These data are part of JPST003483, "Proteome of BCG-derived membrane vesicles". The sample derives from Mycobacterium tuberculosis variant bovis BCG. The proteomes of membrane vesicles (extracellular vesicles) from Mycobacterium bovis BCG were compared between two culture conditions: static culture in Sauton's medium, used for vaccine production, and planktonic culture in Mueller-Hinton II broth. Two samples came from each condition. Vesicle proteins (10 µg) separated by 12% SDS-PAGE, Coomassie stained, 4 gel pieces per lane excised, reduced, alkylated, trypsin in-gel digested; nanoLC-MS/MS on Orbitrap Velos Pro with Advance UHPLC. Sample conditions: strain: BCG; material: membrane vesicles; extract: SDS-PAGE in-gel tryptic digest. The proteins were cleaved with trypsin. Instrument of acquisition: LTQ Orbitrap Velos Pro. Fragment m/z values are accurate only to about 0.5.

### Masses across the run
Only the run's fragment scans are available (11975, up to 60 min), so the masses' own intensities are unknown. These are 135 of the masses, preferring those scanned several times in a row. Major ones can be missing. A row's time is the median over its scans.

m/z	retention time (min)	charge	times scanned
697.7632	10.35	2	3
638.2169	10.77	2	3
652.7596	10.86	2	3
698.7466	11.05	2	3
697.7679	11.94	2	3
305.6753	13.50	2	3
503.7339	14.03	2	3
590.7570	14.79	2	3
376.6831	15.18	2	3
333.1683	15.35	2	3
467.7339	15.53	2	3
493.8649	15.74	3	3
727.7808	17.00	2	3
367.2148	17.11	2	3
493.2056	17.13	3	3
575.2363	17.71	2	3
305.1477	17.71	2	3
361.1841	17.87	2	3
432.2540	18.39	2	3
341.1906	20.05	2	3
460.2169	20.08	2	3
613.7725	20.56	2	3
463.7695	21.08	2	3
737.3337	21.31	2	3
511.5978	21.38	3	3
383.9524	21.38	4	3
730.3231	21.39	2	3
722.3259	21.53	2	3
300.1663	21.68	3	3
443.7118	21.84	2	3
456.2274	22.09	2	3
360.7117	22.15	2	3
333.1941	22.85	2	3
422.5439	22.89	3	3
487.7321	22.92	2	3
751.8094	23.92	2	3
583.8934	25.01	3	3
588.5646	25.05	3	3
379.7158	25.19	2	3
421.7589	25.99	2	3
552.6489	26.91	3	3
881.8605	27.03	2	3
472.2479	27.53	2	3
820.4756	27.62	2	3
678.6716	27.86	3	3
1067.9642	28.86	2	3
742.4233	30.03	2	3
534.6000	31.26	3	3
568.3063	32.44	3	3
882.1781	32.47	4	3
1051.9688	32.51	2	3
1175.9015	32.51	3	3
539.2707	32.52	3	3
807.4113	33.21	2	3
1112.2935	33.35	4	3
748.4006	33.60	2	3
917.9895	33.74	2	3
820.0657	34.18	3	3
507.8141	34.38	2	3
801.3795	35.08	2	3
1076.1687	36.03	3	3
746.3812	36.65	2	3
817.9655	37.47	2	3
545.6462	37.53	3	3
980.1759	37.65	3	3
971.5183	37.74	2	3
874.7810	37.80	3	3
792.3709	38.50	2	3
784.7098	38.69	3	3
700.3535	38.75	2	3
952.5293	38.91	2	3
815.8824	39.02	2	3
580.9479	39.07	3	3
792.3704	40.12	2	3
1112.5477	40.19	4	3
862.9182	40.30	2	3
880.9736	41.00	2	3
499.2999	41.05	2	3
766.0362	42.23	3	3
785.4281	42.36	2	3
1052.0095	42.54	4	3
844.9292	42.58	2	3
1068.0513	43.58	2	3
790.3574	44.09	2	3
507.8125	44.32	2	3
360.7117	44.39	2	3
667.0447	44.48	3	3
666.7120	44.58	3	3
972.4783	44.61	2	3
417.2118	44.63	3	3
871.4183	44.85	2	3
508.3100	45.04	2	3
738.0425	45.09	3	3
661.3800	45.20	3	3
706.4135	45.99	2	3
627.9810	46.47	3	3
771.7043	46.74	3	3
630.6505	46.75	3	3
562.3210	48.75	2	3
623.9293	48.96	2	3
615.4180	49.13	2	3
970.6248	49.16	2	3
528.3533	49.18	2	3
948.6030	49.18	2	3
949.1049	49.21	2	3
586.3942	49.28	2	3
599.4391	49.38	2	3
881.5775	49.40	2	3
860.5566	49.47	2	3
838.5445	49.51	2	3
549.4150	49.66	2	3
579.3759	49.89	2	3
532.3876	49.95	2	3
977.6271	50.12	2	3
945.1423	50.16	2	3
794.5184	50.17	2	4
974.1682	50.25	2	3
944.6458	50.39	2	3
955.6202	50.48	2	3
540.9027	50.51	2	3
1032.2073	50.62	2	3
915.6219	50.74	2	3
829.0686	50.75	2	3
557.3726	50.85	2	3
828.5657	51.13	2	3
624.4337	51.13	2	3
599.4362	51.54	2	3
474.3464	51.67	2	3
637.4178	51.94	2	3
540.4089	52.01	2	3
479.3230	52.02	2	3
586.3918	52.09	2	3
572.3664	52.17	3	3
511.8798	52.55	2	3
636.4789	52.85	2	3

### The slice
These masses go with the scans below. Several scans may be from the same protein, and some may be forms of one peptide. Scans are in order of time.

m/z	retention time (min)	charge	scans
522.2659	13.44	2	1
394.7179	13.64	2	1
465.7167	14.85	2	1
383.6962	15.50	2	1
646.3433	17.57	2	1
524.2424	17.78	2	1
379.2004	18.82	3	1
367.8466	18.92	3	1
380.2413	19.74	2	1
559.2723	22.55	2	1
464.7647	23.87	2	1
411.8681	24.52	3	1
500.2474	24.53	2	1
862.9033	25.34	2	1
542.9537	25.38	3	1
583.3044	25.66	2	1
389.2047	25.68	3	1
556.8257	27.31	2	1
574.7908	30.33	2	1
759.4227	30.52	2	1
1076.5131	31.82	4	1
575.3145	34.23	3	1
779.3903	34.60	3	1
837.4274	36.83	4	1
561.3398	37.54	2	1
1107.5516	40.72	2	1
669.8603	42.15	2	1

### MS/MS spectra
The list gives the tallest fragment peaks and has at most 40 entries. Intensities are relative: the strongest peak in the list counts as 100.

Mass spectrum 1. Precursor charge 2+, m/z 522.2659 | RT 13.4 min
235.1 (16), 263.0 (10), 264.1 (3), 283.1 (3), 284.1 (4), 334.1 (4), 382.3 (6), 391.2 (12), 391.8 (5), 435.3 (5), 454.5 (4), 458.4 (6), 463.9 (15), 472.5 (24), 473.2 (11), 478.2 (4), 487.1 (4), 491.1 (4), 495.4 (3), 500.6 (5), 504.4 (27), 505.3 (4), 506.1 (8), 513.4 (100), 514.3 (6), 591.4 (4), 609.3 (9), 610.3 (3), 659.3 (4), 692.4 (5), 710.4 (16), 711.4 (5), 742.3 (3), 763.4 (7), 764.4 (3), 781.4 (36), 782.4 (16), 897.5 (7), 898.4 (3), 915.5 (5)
Marked peaks: {"y2+": 284.1, "y5+": 609.3, "y6+": 710.4, "y7+": 781.4, "y7++": 391.2, "y8++": 473.2, "b2+": 263.0, "b3+": 334.1, "b4+": 435.3, "b6+": 659.3, "b8+": 897.5, "y5-H2O+": 591.4, "y6-H2O+": 692.4, "y7-H2O+": 763.4, "y8-H2O++": 463.9, "b7-H2O+": 742.3, "a2+": 235.1, "prec-H2O++": 513.4, "y5+ isotope": 610.3, "y6+ isotope": 711.4, "y7+ isotope": 782.4, "b8+ isotope": 898.4}
Best hit: VYATHSTHK
Chance of being right: 99%
Runners-up: -

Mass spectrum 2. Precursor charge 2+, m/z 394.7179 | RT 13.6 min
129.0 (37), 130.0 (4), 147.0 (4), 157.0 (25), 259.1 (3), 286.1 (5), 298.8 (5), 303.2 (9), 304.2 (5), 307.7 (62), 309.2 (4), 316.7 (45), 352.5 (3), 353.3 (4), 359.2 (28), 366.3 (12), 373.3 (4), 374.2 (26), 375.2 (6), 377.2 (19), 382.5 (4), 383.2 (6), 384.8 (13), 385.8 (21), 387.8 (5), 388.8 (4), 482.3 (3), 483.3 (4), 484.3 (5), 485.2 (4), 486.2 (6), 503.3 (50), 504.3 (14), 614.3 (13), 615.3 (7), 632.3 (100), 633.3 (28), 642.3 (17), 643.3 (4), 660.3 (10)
Marked peaks: {"y1+": 147.0, "y2+": 303.2, "y3+": 374.2, "y4+": 503.3, "y5+": 632.3, "y5++": 316.7, "y6++": 366.3, "b2+": 157.0, "b3+": 286.1, "b6+": 642.3, "y5-H2O++": 307.7, "a2+": 129.0, "y5-H2O+ or a6+": 614.3, "prec-H2O++": 385.8, "y3+ isotope": 375.2, "y4+ isotope": 504.3, "y5+ isotope": 633.3, "b6+ isotope": 643.3}
Best hit: GVEEARK
Chance of being right: 99%
Runners-up: -

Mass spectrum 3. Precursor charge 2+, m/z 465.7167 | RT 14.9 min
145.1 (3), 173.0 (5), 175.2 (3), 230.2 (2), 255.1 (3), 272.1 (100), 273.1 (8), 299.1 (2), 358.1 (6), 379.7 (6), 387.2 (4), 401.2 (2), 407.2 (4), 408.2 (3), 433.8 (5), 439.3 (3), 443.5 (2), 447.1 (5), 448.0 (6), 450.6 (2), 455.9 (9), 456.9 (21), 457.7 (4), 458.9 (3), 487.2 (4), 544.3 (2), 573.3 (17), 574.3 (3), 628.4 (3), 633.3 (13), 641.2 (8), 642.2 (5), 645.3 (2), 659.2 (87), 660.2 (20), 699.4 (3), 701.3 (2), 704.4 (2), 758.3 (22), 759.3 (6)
Marked peaks: {"y1+": 175.2, "y2+": 272.1, "y3+": 387.2, "y5+": 573.3, "y6+": 701.3, "y7+": 758.3, "y7++": 379.7, "b2+": 173.0, "b4+": 358.1, "b6+": 544.3, "b7+": 659.2, "y2-NH3+": 255.1, "b7-H2O+": 641.2, "a2+": 145.1, "prec-H2O++": 456.9, "y5+ isotope": 574.3, "b7+ isotope": 660.2, "y7+ isotope": 759.3}
Best hit: TAGQGEDPR
Chance of being right: 99%
Runners-up: -

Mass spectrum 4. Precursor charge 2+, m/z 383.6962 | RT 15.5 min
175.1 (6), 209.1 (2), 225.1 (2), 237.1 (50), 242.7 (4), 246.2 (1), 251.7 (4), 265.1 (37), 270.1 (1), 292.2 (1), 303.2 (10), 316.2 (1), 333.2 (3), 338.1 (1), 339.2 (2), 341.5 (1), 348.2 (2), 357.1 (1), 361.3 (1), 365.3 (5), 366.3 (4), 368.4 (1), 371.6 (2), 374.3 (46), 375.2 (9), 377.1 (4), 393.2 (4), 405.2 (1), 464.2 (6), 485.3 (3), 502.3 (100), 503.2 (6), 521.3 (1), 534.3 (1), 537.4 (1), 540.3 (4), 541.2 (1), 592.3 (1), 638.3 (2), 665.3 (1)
Marked peaks: {"y1+": 175.1, "y3+": 303.2, "y4+": 374.3, "y5+": 502.3, "y5++": 251.7, "y6++": 333.2, "b2+": 265.1, "b3+": 393.2, "b4+": 464.2, "y5-NH3+": 485.3, "a2+": 237.1, "a3+": 365.3}
Best hit: TYQAGAR
Chance of being right: 99%
Runners-up: -

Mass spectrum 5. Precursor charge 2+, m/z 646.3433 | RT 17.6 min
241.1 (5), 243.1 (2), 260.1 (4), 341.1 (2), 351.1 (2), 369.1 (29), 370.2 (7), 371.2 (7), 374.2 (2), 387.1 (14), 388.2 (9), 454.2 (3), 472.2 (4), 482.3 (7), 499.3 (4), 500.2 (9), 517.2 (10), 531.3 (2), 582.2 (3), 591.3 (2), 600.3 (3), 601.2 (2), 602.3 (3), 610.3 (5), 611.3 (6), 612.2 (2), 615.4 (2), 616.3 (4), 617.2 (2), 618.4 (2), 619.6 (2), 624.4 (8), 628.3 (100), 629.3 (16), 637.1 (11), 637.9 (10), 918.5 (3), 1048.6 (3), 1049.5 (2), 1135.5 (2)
Marked peaks: {"y3+": 374.2, "y5+": 600.3, "y9+": 1048.6, "y10+": 1135.5, "b3+": 341.1, "b4+": 454.2, "b5+": 591.3, "b8+": 918.5, "y5-H2O+": 582.2, "prec-H2O++": 637.1, "y9+ isotope": 1049.5}
Best hit: RSPLHTPEQAR
Chance of being right: 90%
Runners-up: -

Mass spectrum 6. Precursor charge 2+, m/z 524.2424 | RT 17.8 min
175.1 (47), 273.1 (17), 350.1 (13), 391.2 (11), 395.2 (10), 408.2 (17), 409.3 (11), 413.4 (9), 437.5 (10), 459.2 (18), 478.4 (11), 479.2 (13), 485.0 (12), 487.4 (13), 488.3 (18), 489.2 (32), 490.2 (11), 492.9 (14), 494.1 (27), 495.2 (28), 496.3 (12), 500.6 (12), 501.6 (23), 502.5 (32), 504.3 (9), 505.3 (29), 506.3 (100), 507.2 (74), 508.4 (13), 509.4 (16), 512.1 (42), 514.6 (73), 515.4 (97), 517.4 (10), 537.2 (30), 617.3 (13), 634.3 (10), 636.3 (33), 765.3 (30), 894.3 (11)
Marked peaks: nothing assigned
Best hit: unknown

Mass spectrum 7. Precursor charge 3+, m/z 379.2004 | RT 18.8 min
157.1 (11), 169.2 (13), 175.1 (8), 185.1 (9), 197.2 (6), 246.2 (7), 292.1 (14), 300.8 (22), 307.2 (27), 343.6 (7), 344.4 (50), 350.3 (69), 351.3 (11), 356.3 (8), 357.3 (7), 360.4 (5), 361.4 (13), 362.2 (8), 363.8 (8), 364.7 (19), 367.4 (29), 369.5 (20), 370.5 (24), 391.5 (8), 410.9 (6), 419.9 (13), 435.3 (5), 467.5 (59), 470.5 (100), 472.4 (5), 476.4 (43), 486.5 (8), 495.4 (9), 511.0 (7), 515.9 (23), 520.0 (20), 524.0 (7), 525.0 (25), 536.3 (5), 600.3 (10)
Relative to scan 5, this peptide measures about 156.09 Da lighter. The peaks in common include that scan's y5+. Moved by the same mass: scan 5's b3+ to 185.1 (b2+ here), b5+ to 435.3 (b4+ here).
Marked peaks: {"y1+": 175.1, "y2+": 246.2, "y5+": 600.3, "y5++": 300.8, "y7++": 419.9, "y8++": 476.4, "y9++": 525.0, "y9+++": 350.3, "b2+": 185.1, "b4+": 435.3, "b5+": 536.3, "y3-H2O+": 356.3, "y7-H2O++": 410.9, "y8-H2O++": 467.5, "b9-H2O++": 472.4, "a2+ or y1-H2O+": 157.1}
Best hit: SPLHTPEQAR
Chance of being right: 99%
Runners-up: -

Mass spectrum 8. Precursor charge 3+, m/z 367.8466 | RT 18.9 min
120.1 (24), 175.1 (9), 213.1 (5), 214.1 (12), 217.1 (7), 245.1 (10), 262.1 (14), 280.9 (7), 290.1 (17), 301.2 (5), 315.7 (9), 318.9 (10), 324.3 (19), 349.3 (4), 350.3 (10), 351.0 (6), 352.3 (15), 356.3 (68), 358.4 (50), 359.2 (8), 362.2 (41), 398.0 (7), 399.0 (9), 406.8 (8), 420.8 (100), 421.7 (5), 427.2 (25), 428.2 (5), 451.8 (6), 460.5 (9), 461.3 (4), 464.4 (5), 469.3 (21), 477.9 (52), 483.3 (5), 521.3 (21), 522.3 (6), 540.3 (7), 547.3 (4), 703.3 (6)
Marked peaks: {"y1+": 175.1, "y2+": 290.1, "y3+": 427.2, "y3++": 214.1, "y4+": 540.3, "y5+": 703.3, "y5++": 352.3, "y6++": 420.8, "y7++": 477.9, "y7+++": 318.9, "b2+": 262.1, "b6++": 406.8, "b7++": 464.4, "b2-NH3+": 245.1, "prec-H2O+++": 362.2, "imm. F": 120.1, "y3+ isotope": 428.2}
Best hit: FNHYLHDR
Chance of being right: 99%
Runners-up: -

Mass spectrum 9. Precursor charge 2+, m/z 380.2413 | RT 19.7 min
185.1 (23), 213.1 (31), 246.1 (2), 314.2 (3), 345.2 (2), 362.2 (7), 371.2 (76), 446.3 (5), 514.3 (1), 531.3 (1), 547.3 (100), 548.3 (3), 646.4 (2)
Marked peaks: {"y5+": 547.3, "b2+": 213.1, "a2+": 185.1, "y5+ isotope": 548.3}
Best hit: VIGTTLR
Chance of being right: 60%
Runners-up: LTVSIAR (15%)
Different peptides fit this precursor.

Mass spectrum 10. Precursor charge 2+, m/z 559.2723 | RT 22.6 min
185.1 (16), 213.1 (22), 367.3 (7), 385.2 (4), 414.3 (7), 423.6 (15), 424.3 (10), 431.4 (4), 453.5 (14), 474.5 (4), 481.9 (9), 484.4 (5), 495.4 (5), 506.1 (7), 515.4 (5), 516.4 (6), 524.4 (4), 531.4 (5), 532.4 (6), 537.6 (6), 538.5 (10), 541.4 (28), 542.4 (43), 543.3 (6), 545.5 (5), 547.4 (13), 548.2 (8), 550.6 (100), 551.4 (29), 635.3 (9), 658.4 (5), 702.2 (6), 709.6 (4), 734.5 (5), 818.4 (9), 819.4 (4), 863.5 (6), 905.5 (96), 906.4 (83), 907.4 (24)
Marked peaks: {"y3+": 367.3, "y4+": 495.4, "y5+": 658.4, "y6+": 818.4, "y7+": 905.5, "y7++": 453.5, "b2+": 213.1, "b6-NH3+": 734.5, "a2+": 185.1, "prec-H2O++": 550.6, "y6+ isotope": 819.4}
Best hit: IVSC(cam)YQYGK
Chance of being right: 99%
Runners-up: -

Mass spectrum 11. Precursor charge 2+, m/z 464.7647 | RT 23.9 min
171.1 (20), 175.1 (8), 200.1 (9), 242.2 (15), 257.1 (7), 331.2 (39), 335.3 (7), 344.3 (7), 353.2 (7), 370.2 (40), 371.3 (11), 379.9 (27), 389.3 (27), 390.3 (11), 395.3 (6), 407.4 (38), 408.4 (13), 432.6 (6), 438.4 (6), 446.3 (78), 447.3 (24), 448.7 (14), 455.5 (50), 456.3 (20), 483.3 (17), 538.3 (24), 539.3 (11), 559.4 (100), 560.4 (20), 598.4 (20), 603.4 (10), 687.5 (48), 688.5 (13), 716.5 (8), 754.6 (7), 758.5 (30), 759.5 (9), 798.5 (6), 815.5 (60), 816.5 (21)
Marked peaks: {"y1+": 175.1, "y3+": 331.2, "y4+": 446.3, "y5+": 559.4, "y6+": 687.5, "y6++": 344.3, "y7+": 758.5, "y7++": 379.9, "y8+": 815.5, "b2+": 171.1, "b3+": 242.2, "b4+": 370.2, "b5+": 483.3, "b6+": 598.4, "b8+": 754.6, "y2-NH3+": 257.1, "y6-H2O++": 335.3, "y8-NH3+": 798.5, "b4-NH3+": 353.2, "prec-H2O++": 455.5, "b4+ isotope": 371.3, "y4+ isotope": 447.3, "y5+ isotope": 560.4, "y6+ isotope": 688.5, "y7+ isotope": 759.5, "y8+ isotope": 816.5}
Best hit: IGAQIDGVR
Chance of being right: 99%
Runners-up: -

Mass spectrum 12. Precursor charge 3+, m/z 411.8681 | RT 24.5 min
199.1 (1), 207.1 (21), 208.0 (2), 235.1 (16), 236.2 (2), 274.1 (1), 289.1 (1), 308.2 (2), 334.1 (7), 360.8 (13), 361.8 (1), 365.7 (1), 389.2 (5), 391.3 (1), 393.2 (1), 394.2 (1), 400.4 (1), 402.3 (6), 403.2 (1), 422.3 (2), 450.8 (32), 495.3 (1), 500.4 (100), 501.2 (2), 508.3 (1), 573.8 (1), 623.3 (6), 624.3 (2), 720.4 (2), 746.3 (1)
Marked peaks: {"y5++": 308.2, "y8++": 450.8, "y9++": 500.4, "b2+": 235.1, "a2+": 207.1}
Best hit: SFVGLDSHESR
Chance of being right: 99%
Runners-up: -

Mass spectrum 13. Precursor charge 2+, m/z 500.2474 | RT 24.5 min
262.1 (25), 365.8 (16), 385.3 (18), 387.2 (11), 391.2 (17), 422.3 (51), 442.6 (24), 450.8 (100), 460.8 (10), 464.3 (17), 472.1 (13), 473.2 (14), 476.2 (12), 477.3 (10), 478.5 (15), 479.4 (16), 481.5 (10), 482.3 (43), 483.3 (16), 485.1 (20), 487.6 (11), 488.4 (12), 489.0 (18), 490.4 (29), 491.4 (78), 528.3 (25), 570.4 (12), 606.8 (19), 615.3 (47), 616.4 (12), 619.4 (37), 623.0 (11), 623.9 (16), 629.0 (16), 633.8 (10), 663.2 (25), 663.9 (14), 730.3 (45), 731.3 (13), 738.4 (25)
Marked peaks: {"y2+": 262.1, "y3+": 391.2, "y4+": 528.3, "y5+": 615.3, "y6+": 730.3, "y6++": 365.8, "y7++": 422.3, "y8++": 450.8, "b4+": 385.3, "b7+": 738.4, "prec-H2O++": 491.4, "y5+ isotope": 616.4, "y6+ isotope": 731.3}
Best hit: VGLDSHESR
Chance of being right: 99%
Runners-up: -

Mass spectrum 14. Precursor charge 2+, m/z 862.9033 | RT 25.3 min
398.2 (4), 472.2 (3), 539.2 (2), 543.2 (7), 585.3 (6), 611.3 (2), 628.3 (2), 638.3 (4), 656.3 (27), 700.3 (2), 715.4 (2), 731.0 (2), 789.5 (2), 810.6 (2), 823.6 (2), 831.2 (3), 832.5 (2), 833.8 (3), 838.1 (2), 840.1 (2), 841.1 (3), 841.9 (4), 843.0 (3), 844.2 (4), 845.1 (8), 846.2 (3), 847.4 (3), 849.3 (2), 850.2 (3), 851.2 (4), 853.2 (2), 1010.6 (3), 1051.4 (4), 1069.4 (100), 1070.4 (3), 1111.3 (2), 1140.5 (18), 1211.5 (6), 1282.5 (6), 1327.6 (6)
Marked peaks: {"y5+": 398.2, "y8+": 715.4, "y11+": 1069.4, "y12+": 1140.5, "y13+": 1211.5, "y14+": 1282.5, "b6+": 585.3, "b7+": 656.3, "b10+": 1010.6, "b13+": 1327.6, "y11-H2O+": 1051.4, "b7-H2O+": 638.3, "a7+": 628.3, "y11+ isotope": 1070.4}
Best hit: IDDVAAAPEQTTDPGPGA
Chance of being right: 90%
Runners-up: -

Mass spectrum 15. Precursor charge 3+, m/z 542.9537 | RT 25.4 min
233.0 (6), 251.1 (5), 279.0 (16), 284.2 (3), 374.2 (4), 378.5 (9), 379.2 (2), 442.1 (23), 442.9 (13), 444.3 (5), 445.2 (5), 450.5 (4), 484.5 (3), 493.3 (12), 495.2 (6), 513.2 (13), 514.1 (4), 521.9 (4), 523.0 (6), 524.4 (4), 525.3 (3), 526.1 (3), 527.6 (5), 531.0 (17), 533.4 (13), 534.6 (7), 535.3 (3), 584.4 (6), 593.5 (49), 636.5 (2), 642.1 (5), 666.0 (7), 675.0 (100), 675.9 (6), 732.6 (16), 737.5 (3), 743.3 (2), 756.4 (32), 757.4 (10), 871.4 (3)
Marked peaks: {"y3+": 374.2, "y7+": 756.4, "y7++": 378.5, "y9++": 493.3, "y11++": 593.5, "y12++": 675.0, "y13++": 732.6, "b2+": 279.0, "b3+": 442.1, "b6+": 743.3, "b7+": 871.4, "a2+": 251.1, "a4+": 513.2, "y7+ isotope": 757.4}
Best hit: YDYVTTKPLTAAQR
Chance of being right: 99%
Runners-up: -

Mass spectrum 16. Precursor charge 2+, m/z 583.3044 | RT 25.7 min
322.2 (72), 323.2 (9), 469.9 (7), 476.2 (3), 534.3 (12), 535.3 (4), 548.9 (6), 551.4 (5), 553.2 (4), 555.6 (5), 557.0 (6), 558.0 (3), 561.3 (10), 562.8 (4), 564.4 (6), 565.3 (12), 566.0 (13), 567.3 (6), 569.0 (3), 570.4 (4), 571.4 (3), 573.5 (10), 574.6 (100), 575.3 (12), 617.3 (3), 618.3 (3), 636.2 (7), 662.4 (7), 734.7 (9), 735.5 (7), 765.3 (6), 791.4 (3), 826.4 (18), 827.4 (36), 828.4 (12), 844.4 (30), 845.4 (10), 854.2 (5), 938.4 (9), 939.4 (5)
Marked peaks: {"y2+": 322.2, "y4+": 534.3, "y5+": 662.4, "y6+": 791.4, "y7+": 938.4, "y7++": 469.9, "b7+": 844.4, "b7-H2O+": 826.4, "b7-NH3+": 827.4, "a4+": 476.2, "prec-H2O++": 574.6, "y4+ isotope": 535.3, "b7-NH3+ isotope": 828.4, "b7+ isotope": 845.4, "y7+ isotope": 939.4}
Best hit: QVFEKPDFR
Chance of being right: 98%
Runners-up: -

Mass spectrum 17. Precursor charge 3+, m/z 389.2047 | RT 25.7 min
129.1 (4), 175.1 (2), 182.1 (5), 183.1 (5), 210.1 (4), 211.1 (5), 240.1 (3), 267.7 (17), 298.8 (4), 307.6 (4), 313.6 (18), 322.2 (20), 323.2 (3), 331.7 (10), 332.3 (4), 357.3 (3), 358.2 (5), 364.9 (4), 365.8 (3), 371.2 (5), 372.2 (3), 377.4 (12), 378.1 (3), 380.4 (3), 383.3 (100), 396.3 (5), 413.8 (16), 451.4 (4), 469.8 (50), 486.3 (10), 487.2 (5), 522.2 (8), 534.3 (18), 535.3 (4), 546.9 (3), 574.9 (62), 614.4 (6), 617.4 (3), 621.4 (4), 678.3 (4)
The same neutral mass as scan 16, at another charge and at about the same time. The peaks in common include scan 16's y2+, y4+ and y7++.
Marked peaks: {"y1+": 175.1, "y2+": 322.2, "y4+": 534.3, "y4++": 267.7, "y5++": 331.7, "y6++": 396.3, "y7++": 469.8, "y7+++": 313.6, "b2-NH3+": 211.1, "b3-NH3+": 358.2, "b4-H2O+": 486.3, "b5-H2O+": 614.4, "b7-H2O++": 413.8, "prec-H2O+++": 383.3, "b4-H2O+ isotope": 487.2, "y4+ isotope": 535.3}
Best hit: QVFEKPDFR
Chance of being right: 99%
Runners-up: -

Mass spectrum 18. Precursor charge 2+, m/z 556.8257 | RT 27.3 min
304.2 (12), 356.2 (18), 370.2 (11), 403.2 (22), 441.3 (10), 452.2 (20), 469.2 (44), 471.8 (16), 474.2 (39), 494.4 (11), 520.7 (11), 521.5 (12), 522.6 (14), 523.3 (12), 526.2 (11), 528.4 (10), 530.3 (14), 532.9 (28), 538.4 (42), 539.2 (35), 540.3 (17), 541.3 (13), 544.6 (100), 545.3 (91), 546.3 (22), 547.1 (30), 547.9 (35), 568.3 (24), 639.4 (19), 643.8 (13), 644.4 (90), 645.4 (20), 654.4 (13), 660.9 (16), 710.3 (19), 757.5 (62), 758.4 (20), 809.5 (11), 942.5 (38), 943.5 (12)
Marked peaks: {"y2+": 304.2, "y3+": 403.2, "y4+": 474.2, "y5+": 545.3, "y6+": 644.4, "y7+": 757.5, "y9+": 942.5, "y9++": 471.8, "b4+": 356.2, "b5+": 469.2, "b6+": 568.3, "b7+": 639.4, "b8+": 710.3, "b9+": 809.5, "b5-NH3+": 452.2, "a5+": 441.3, "prec-H2O++": 547.9, "y5+ isotope": 546.3, "y6+ isotope": 645.4, "y7+ isotope": 758.4, "y9+ isotope": 943.5}
Best hit: VAGQLVAAVER
Chance of being right: 99%
Runners-up: -

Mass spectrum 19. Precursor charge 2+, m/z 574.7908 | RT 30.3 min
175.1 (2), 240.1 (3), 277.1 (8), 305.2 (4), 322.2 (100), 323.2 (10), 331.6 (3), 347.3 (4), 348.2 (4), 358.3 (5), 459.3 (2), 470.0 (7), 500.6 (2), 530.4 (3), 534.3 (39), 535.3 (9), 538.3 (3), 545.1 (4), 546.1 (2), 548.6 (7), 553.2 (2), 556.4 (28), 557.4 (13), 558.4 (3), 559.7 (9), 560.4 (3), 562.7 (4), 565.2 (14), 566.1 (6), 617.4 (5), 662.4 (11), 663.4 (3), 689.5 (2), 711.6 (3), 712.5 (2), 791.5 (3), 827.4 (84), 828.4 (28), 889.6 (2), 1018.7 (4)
Compared with scan 17, this peptide measures about 17.03 Da lighter. Shared peaks include scan 17's y1+, y2+ and y4+.
Marked peaks: {"y1+": 175.1, "y2+": 322.2, "y4+": 534.3, "y5+": 662.4, "y6+": 791.5, "b3+": 358.3, "b7+": 827.4, "y2-NH3+": 305.2, "a4+": 459.3, "y4+ isotope": 535.3, "y5+ isotope": 663.4, "b7+ isotope": 828.4}
Best hit: (pyro)-QVFEKPDFR
Chance of being right: 99%
Runners-up: -

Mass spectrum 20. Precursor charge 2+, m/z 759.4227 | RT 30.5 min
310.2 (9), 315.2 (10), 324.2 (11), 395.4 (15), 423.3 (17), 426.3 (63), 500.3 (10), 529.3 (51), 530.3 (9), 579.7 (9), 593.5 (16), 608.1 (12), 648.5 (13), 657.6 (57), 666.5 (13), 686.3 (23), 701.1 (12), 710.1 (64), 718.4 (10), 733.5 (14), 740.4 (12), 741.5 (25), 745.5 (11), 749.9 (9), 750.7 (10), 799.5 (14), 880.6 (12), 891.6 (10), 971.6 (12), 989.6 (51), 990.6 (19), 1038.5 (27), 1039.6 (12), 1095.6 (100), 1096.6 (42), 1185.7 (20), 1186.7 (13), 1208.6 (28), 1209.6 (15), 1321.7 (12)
Marked peaks: {"y5+": 529.3, "y6+": 666.5, "y8+": 880.6, "y10+": 1038.5, "y11+": 1095.6, "y12+": 1208.6, "y13+": 1321.7, "y14++": 710.1, "b3+": 310.2, "b4+": 423.3, "b10+": 989.6, "b12+": 1185.7, "b12++": 593.5, "b13++": 657.6, "y3-H2O+": 315.2, "b8-H2O+": 733.5, "b10-H2O+": 971.6, "a4+": 395.4, "prec-H2O++": 750.7, "y5+ isotope": 530.3, "b10+ isotope": 990.6, "y10+ isotope": 1039.6, "y11+ isotope": 1096.6, "b12+ isotope": 1186.7, "y12+ isotope": 1209.6}
Best hit: VPLIGGTITHPVQGE
Chance of being right: 99%
Runners-up: -

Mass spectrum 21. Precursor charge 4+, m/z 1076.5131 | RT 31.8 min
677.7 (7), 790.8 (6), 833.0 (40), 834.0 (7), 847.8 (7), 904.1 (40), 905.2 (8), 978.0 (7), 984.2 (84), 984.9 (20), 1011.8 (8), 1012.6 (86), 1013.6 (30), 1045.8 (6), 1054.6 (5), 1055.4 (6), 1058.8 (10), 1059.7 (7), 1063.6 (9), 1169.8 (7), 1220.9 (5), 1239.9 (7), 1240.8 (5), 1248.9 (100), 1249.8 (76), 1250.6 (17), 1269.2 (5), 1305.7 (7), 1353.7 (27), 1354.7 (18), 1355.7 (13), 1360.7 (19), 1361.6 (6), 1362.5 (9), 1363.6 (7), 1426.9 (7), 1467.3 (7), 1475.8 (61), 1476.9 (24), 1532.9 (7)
Marked peaks: {"y8+": 1054.6, "y10+": 1305.7, "y23++": 1353.7, "b22++": 1248.9}
Best hit: LMPDFWEFPTVSM(ox)GLGPLNAIYQARFNHYLHDRGIK and an iron(III) ion in place of three protons (+52.911 Da), position not fixed by the fragments
Chance of being right: 20%
Runners-up: LM(ox)PDFWEFPTVSMGLGPLNAIYQARFNHYLHDRGIK, carrying an iron(III) ion in place of three protons (+52.911 Da) at an undetermined site (15%)
Positional isomers that this scan does not fully resolve.

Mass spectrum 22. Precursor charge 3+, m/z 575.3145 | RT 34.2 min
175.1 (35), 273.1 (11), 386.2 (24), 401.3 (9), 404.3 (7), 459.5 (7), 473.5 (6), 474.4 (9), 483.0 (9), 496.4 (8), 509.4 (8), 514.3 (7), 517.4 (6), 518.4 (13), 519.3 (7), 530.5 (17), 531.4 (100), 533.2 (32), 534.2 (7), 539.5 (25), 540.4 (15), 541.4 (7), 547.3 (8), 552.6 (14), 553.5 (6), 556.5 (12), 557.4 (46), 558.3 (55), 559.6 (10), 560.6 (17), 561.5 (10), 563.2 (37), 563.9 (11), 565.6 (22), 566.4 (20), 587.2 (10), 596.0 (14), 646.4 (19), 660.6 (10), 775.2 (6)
Marked peaks: {"y1+": 175.1, "y4+": 533.2, "y5+": 646.4, "y8++": 459.5, "y3-H2O+": 386.2, "y11-H2O++": 563.9, "b5-NH3+": 563.2, "b10-H2O++": 474.4, "y4+ isotope": 534.2}
Best hit: Q(deam)LHSLGGLTGLLEQTR
Chance of being right: 20%
Runners-up: QLHSLGGLTGLLEQTR with an M+1 precursor (15%)
Either deamidation, or the instrument picked a heavier isotope.

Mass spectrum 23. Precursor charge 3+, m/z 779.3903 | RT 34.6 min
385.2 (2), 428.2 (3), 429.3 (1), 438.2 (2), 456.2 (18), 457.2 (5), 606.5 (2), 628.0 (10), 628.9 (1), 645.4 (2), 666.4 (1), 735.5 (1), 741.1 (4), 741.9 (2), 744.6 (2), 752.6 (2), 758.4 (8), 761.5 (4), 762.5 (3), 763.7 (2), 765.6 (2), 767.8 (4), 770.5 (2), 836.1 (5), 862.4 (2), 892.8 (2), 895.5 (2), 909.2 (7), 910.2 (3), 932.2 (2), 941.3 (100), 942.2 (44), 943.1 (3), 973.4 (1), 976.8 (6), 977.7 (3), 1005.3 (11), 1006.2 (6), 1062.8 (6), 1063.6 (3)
Marked peaks: {"y6+": 758.4, "y14++": 836.1, "y16++": 941.3, "y16+++": 628.0, "y17++": 976.8, "y18++": 1005.3, "y19++": 1062.8, "b4+": 385.2, "b5+": 456.2, "b8+": 765.6, "b5-H2O+": 438.2, "a5+": 428.2, "b5+ isotope": 457.2}
Best hit: DPDGAPIVM(ox)VDSVEHLDLIER
Chance of being right: 99%
Runners-up: -

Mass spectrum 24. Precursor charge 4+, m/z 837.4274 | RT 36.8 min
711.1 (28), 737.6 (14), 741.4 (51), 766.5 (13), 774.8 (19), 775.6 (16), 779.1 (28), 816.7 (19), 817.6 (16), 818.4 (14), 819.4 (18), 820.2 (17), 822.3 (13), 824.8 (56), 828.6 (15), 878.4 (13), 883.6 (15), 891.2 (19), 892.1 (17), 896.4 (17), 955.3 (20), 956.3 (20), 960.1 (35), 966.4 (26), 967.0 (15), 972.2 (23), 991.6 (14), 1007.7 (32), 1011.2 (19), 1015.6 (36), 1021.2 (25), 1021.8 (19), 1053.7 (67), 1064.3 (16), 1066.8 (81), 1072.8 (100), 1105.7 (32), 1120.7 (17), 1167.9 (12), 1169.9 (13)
Marked peaks: nothing assigned
Best hit: unassigned

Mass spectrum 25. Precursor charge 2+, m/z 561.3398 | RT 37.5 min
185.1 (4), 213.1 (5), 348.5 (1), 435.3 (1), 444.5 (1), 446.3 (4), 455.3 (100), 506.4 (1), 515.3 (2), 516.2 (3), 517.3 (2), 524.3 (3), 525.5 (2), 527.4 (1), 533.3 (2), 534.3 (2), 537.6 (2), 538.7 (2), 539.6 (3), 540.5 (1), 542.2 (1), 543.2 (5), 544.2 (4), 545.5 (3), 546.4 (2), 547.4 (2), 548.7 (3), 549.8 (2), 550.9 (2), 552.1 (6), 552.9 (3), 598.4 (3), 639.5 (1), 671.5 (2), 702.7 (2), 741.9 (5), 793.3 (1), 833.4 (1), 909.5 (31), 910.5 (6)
Marked peaks: {"y4+": 598.4, "y7+": 909.5, "y7++": 455.3, "b2+": 213.1, "b5+": 524.3, "a2+": 185.1, "y7+ isotope": 910.5}
Best hit: VIPTIYFLR
Chance of being right: 90%
Runners-up: -

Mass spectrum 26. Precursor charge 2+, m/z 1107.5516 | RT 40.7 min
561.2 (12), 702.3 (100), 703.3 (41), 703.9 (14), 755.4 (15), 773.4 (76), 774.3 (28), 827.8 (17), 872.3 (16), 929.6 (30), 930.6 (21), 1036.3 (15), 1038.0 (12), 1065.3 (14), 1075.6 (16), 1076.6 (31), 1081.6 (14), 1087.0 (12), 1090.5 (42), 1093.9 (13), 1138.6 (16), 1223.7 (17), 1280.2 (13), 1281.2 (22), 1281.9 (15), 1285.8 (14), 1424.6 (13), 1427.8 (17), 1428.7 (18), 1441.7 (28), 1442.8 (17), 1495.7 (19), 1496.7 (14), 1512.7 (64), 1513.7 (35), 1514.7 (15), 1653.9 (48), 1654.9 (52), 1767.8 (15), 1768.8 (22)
Marked peaks: {"y6+": 702.3, "y7+": 773.4, "y9+": 929.6, "y10+": 1076.6, "y11+": 1223.7, "y13+": 1427.8, "y15+": 1653.9, "y15++": 827.8, "b5+": 561.2, "b10+": 1138.6, "b11+": 1285.8, "b13+": 1441.7, "b14+": 1512.7, "y7-H2O+": 755.4, "b14-NH3+": 1495.7, "y16+ or b17+": 1767.8, "y6+ isotope": 703.3, "y7+ isotope": 774.3, "y9+ isotope": 930.6, "y13+ isotope": 1428.7, "b13+ isotope": 1442.8, "b14-NH3+ isotope": 1496.7, "b14+ isotope": 1513.7, "y15+ isotope": 1654.9}
Best hit: LYAVNPEFGFFGVAPGTNWK
Chance of being right: 99%
Runners-up: -

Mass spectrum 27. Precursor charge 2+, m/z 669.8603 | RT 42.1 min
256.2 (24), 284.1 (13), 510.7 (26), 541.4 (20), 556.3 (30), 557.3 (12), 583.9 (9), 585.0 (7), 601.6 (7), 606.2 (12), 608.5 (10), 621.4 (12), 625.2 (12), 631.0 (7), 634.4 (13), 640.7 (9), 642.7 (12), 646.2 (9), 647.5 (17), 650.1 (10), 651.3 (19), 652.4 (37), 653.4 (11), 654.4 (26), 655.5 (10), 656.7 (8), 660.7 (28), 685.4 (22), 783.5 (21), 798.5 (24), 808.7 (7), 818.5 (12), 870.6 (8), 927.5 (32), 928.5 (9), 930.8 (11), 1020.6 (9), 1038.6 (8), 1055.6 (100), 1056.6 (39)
Marked peaks: {"y4+": 556.3, "y5+": 685.4, "y6+": 798.5, "y7+": 927.5, "y8+": 1055.6, "b2+": 284.1, "b4+": 541.4, "b5+": 654.4, "b6+": 783.5, "b7+": 870.6, "y8-NH3+": 1038.6, "a2+": 256.2, "prec-H2O++": 660.7, "y4+ isotope": 557.3, "b5+ isotope": 655.5, "y7+ isotope": 928.5, "y8+ isotope": 1056.6}
Best hit: (cam)-IIQELESFFR
Chance of being right: 85%
Runners-up: -

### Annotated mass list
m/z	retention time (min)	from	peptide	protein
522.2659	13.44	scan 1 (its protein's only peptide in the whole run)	VYATHSTHK	Amino acid decarboxylase (A0A2I7W9U4) (rests on one peptide)
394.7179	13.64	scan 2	GVEEARK	rpsE
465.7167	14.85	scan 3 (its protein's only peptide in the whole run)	TAGQGEDPR	3-oxo-5-alpha-steroid 4-dehydrogenase (A0A0E9AFZ9) (rests on one peptide)
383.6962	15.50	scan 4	TYQAGAR	dhmA1
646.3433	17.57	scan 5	RSPLHTPEQAR	Amino acid deaminase/aldolase (A0ABD7H4Z4)
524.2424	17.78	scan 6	unassigned	-
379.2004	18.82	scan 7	SPLHTPEQAR	Amino acid deaminase/aldolase (A0ABD7H4Z4)
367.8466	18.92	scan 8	FNHYLHDR	aceE
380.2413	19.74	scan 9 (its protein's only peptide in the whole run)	VIGTTLR (uncertain)	NAD(P)H-quinone oxidoreductase (A0ABD7H4D0), if the peptide is right (rests on one peptide)
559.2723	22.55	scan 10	IVSC(cam)YQYGK	Rv2525c
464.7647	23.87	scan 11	IGAQIDGVR	Rv3406
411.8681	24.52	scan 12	SFVGLDSHESR	Rv3406
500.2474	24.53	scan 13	VGLDSHESR	Rv3406
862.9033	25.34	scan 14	IDDVAAAPEQTTDPGPGA	aceE
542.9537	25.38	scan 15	YDYVTTKPLTAAQR	Rv3406
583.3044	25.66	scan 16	QVFEKPDFR	Rv3406
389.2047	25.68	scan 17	QVFEKPDFR	Rv3406
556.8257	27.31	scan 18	VAGQLVAAVER	ERCC4 domain-containing protein (A0AB73YB54)
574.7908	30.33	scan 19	(pyro)-QVFEKPDFR	Rv3406
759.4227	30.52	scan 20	VPLIGGTITHPVQGE	rpsE
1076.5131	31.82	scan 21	LMPDFWEFPTVSM(ox)GLGPLNAIYQARFNHYLHDRGIK and an iron(III) ion in place of three protons (+52.911 Da), position not fixed by the fragments (only a guess)	aceE, if the peptide is right
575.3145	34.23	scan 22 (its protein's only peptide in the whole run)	Q(deam)LHSLGGLTGLLEQTR (only a guess)	Rv0048c (or a close relative), if the peptide is right (rests on one peptide)
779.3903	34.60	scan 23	DPDGAPIVM(ox)VDSVEHLDLIER	Amino acid deaminase/aldolase (A0ABD7H4Z4)
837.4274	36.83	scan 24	unassigned	-
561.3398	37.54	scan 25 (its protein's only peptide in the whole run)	VIPTIYFLR	bioF2 (rests on one peptide)
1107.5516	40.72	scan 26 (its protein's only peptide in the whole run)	LYAVNPEFGFFGVAPGTNWK	pckG (rests on one peptide)
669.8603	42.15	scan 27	(cam)-IIQELESFFR	aceE

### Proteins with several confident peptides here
- Scans 2 and 20: 2 peptides of Small ribosomal subunit protein uS5 (rpsE, P9WH33). These scans cover residues 94-100 and 105-119 of its 220 residues.
- Scans 5, 7 and 23: 3 peptides of Amino acid deaminase/aldolase (DSJ38_18105, A0ABD7H4Z4). These scans cover residues 128-148 and 177-187 of its 414 residues.
- Scans 8, 14 and 27: 3 peptides of Pyruvate dehydrogenase E1 component (aceE, P9WIS9). These scans cover residues 237-244, 304-313 and 913-930 of its 930 residues. Scan 21 may belong here too.
- Scans 11, 12, 13, 15, 16, 17 and 19: 5 peptides of Alpha-ketoglutarate-dependent sulfate ester dioxygenase (Rv3406, P9WKZ1). These scans cover residues 14-22, 156-169, 173-181 and 206-216 of its 295 residues.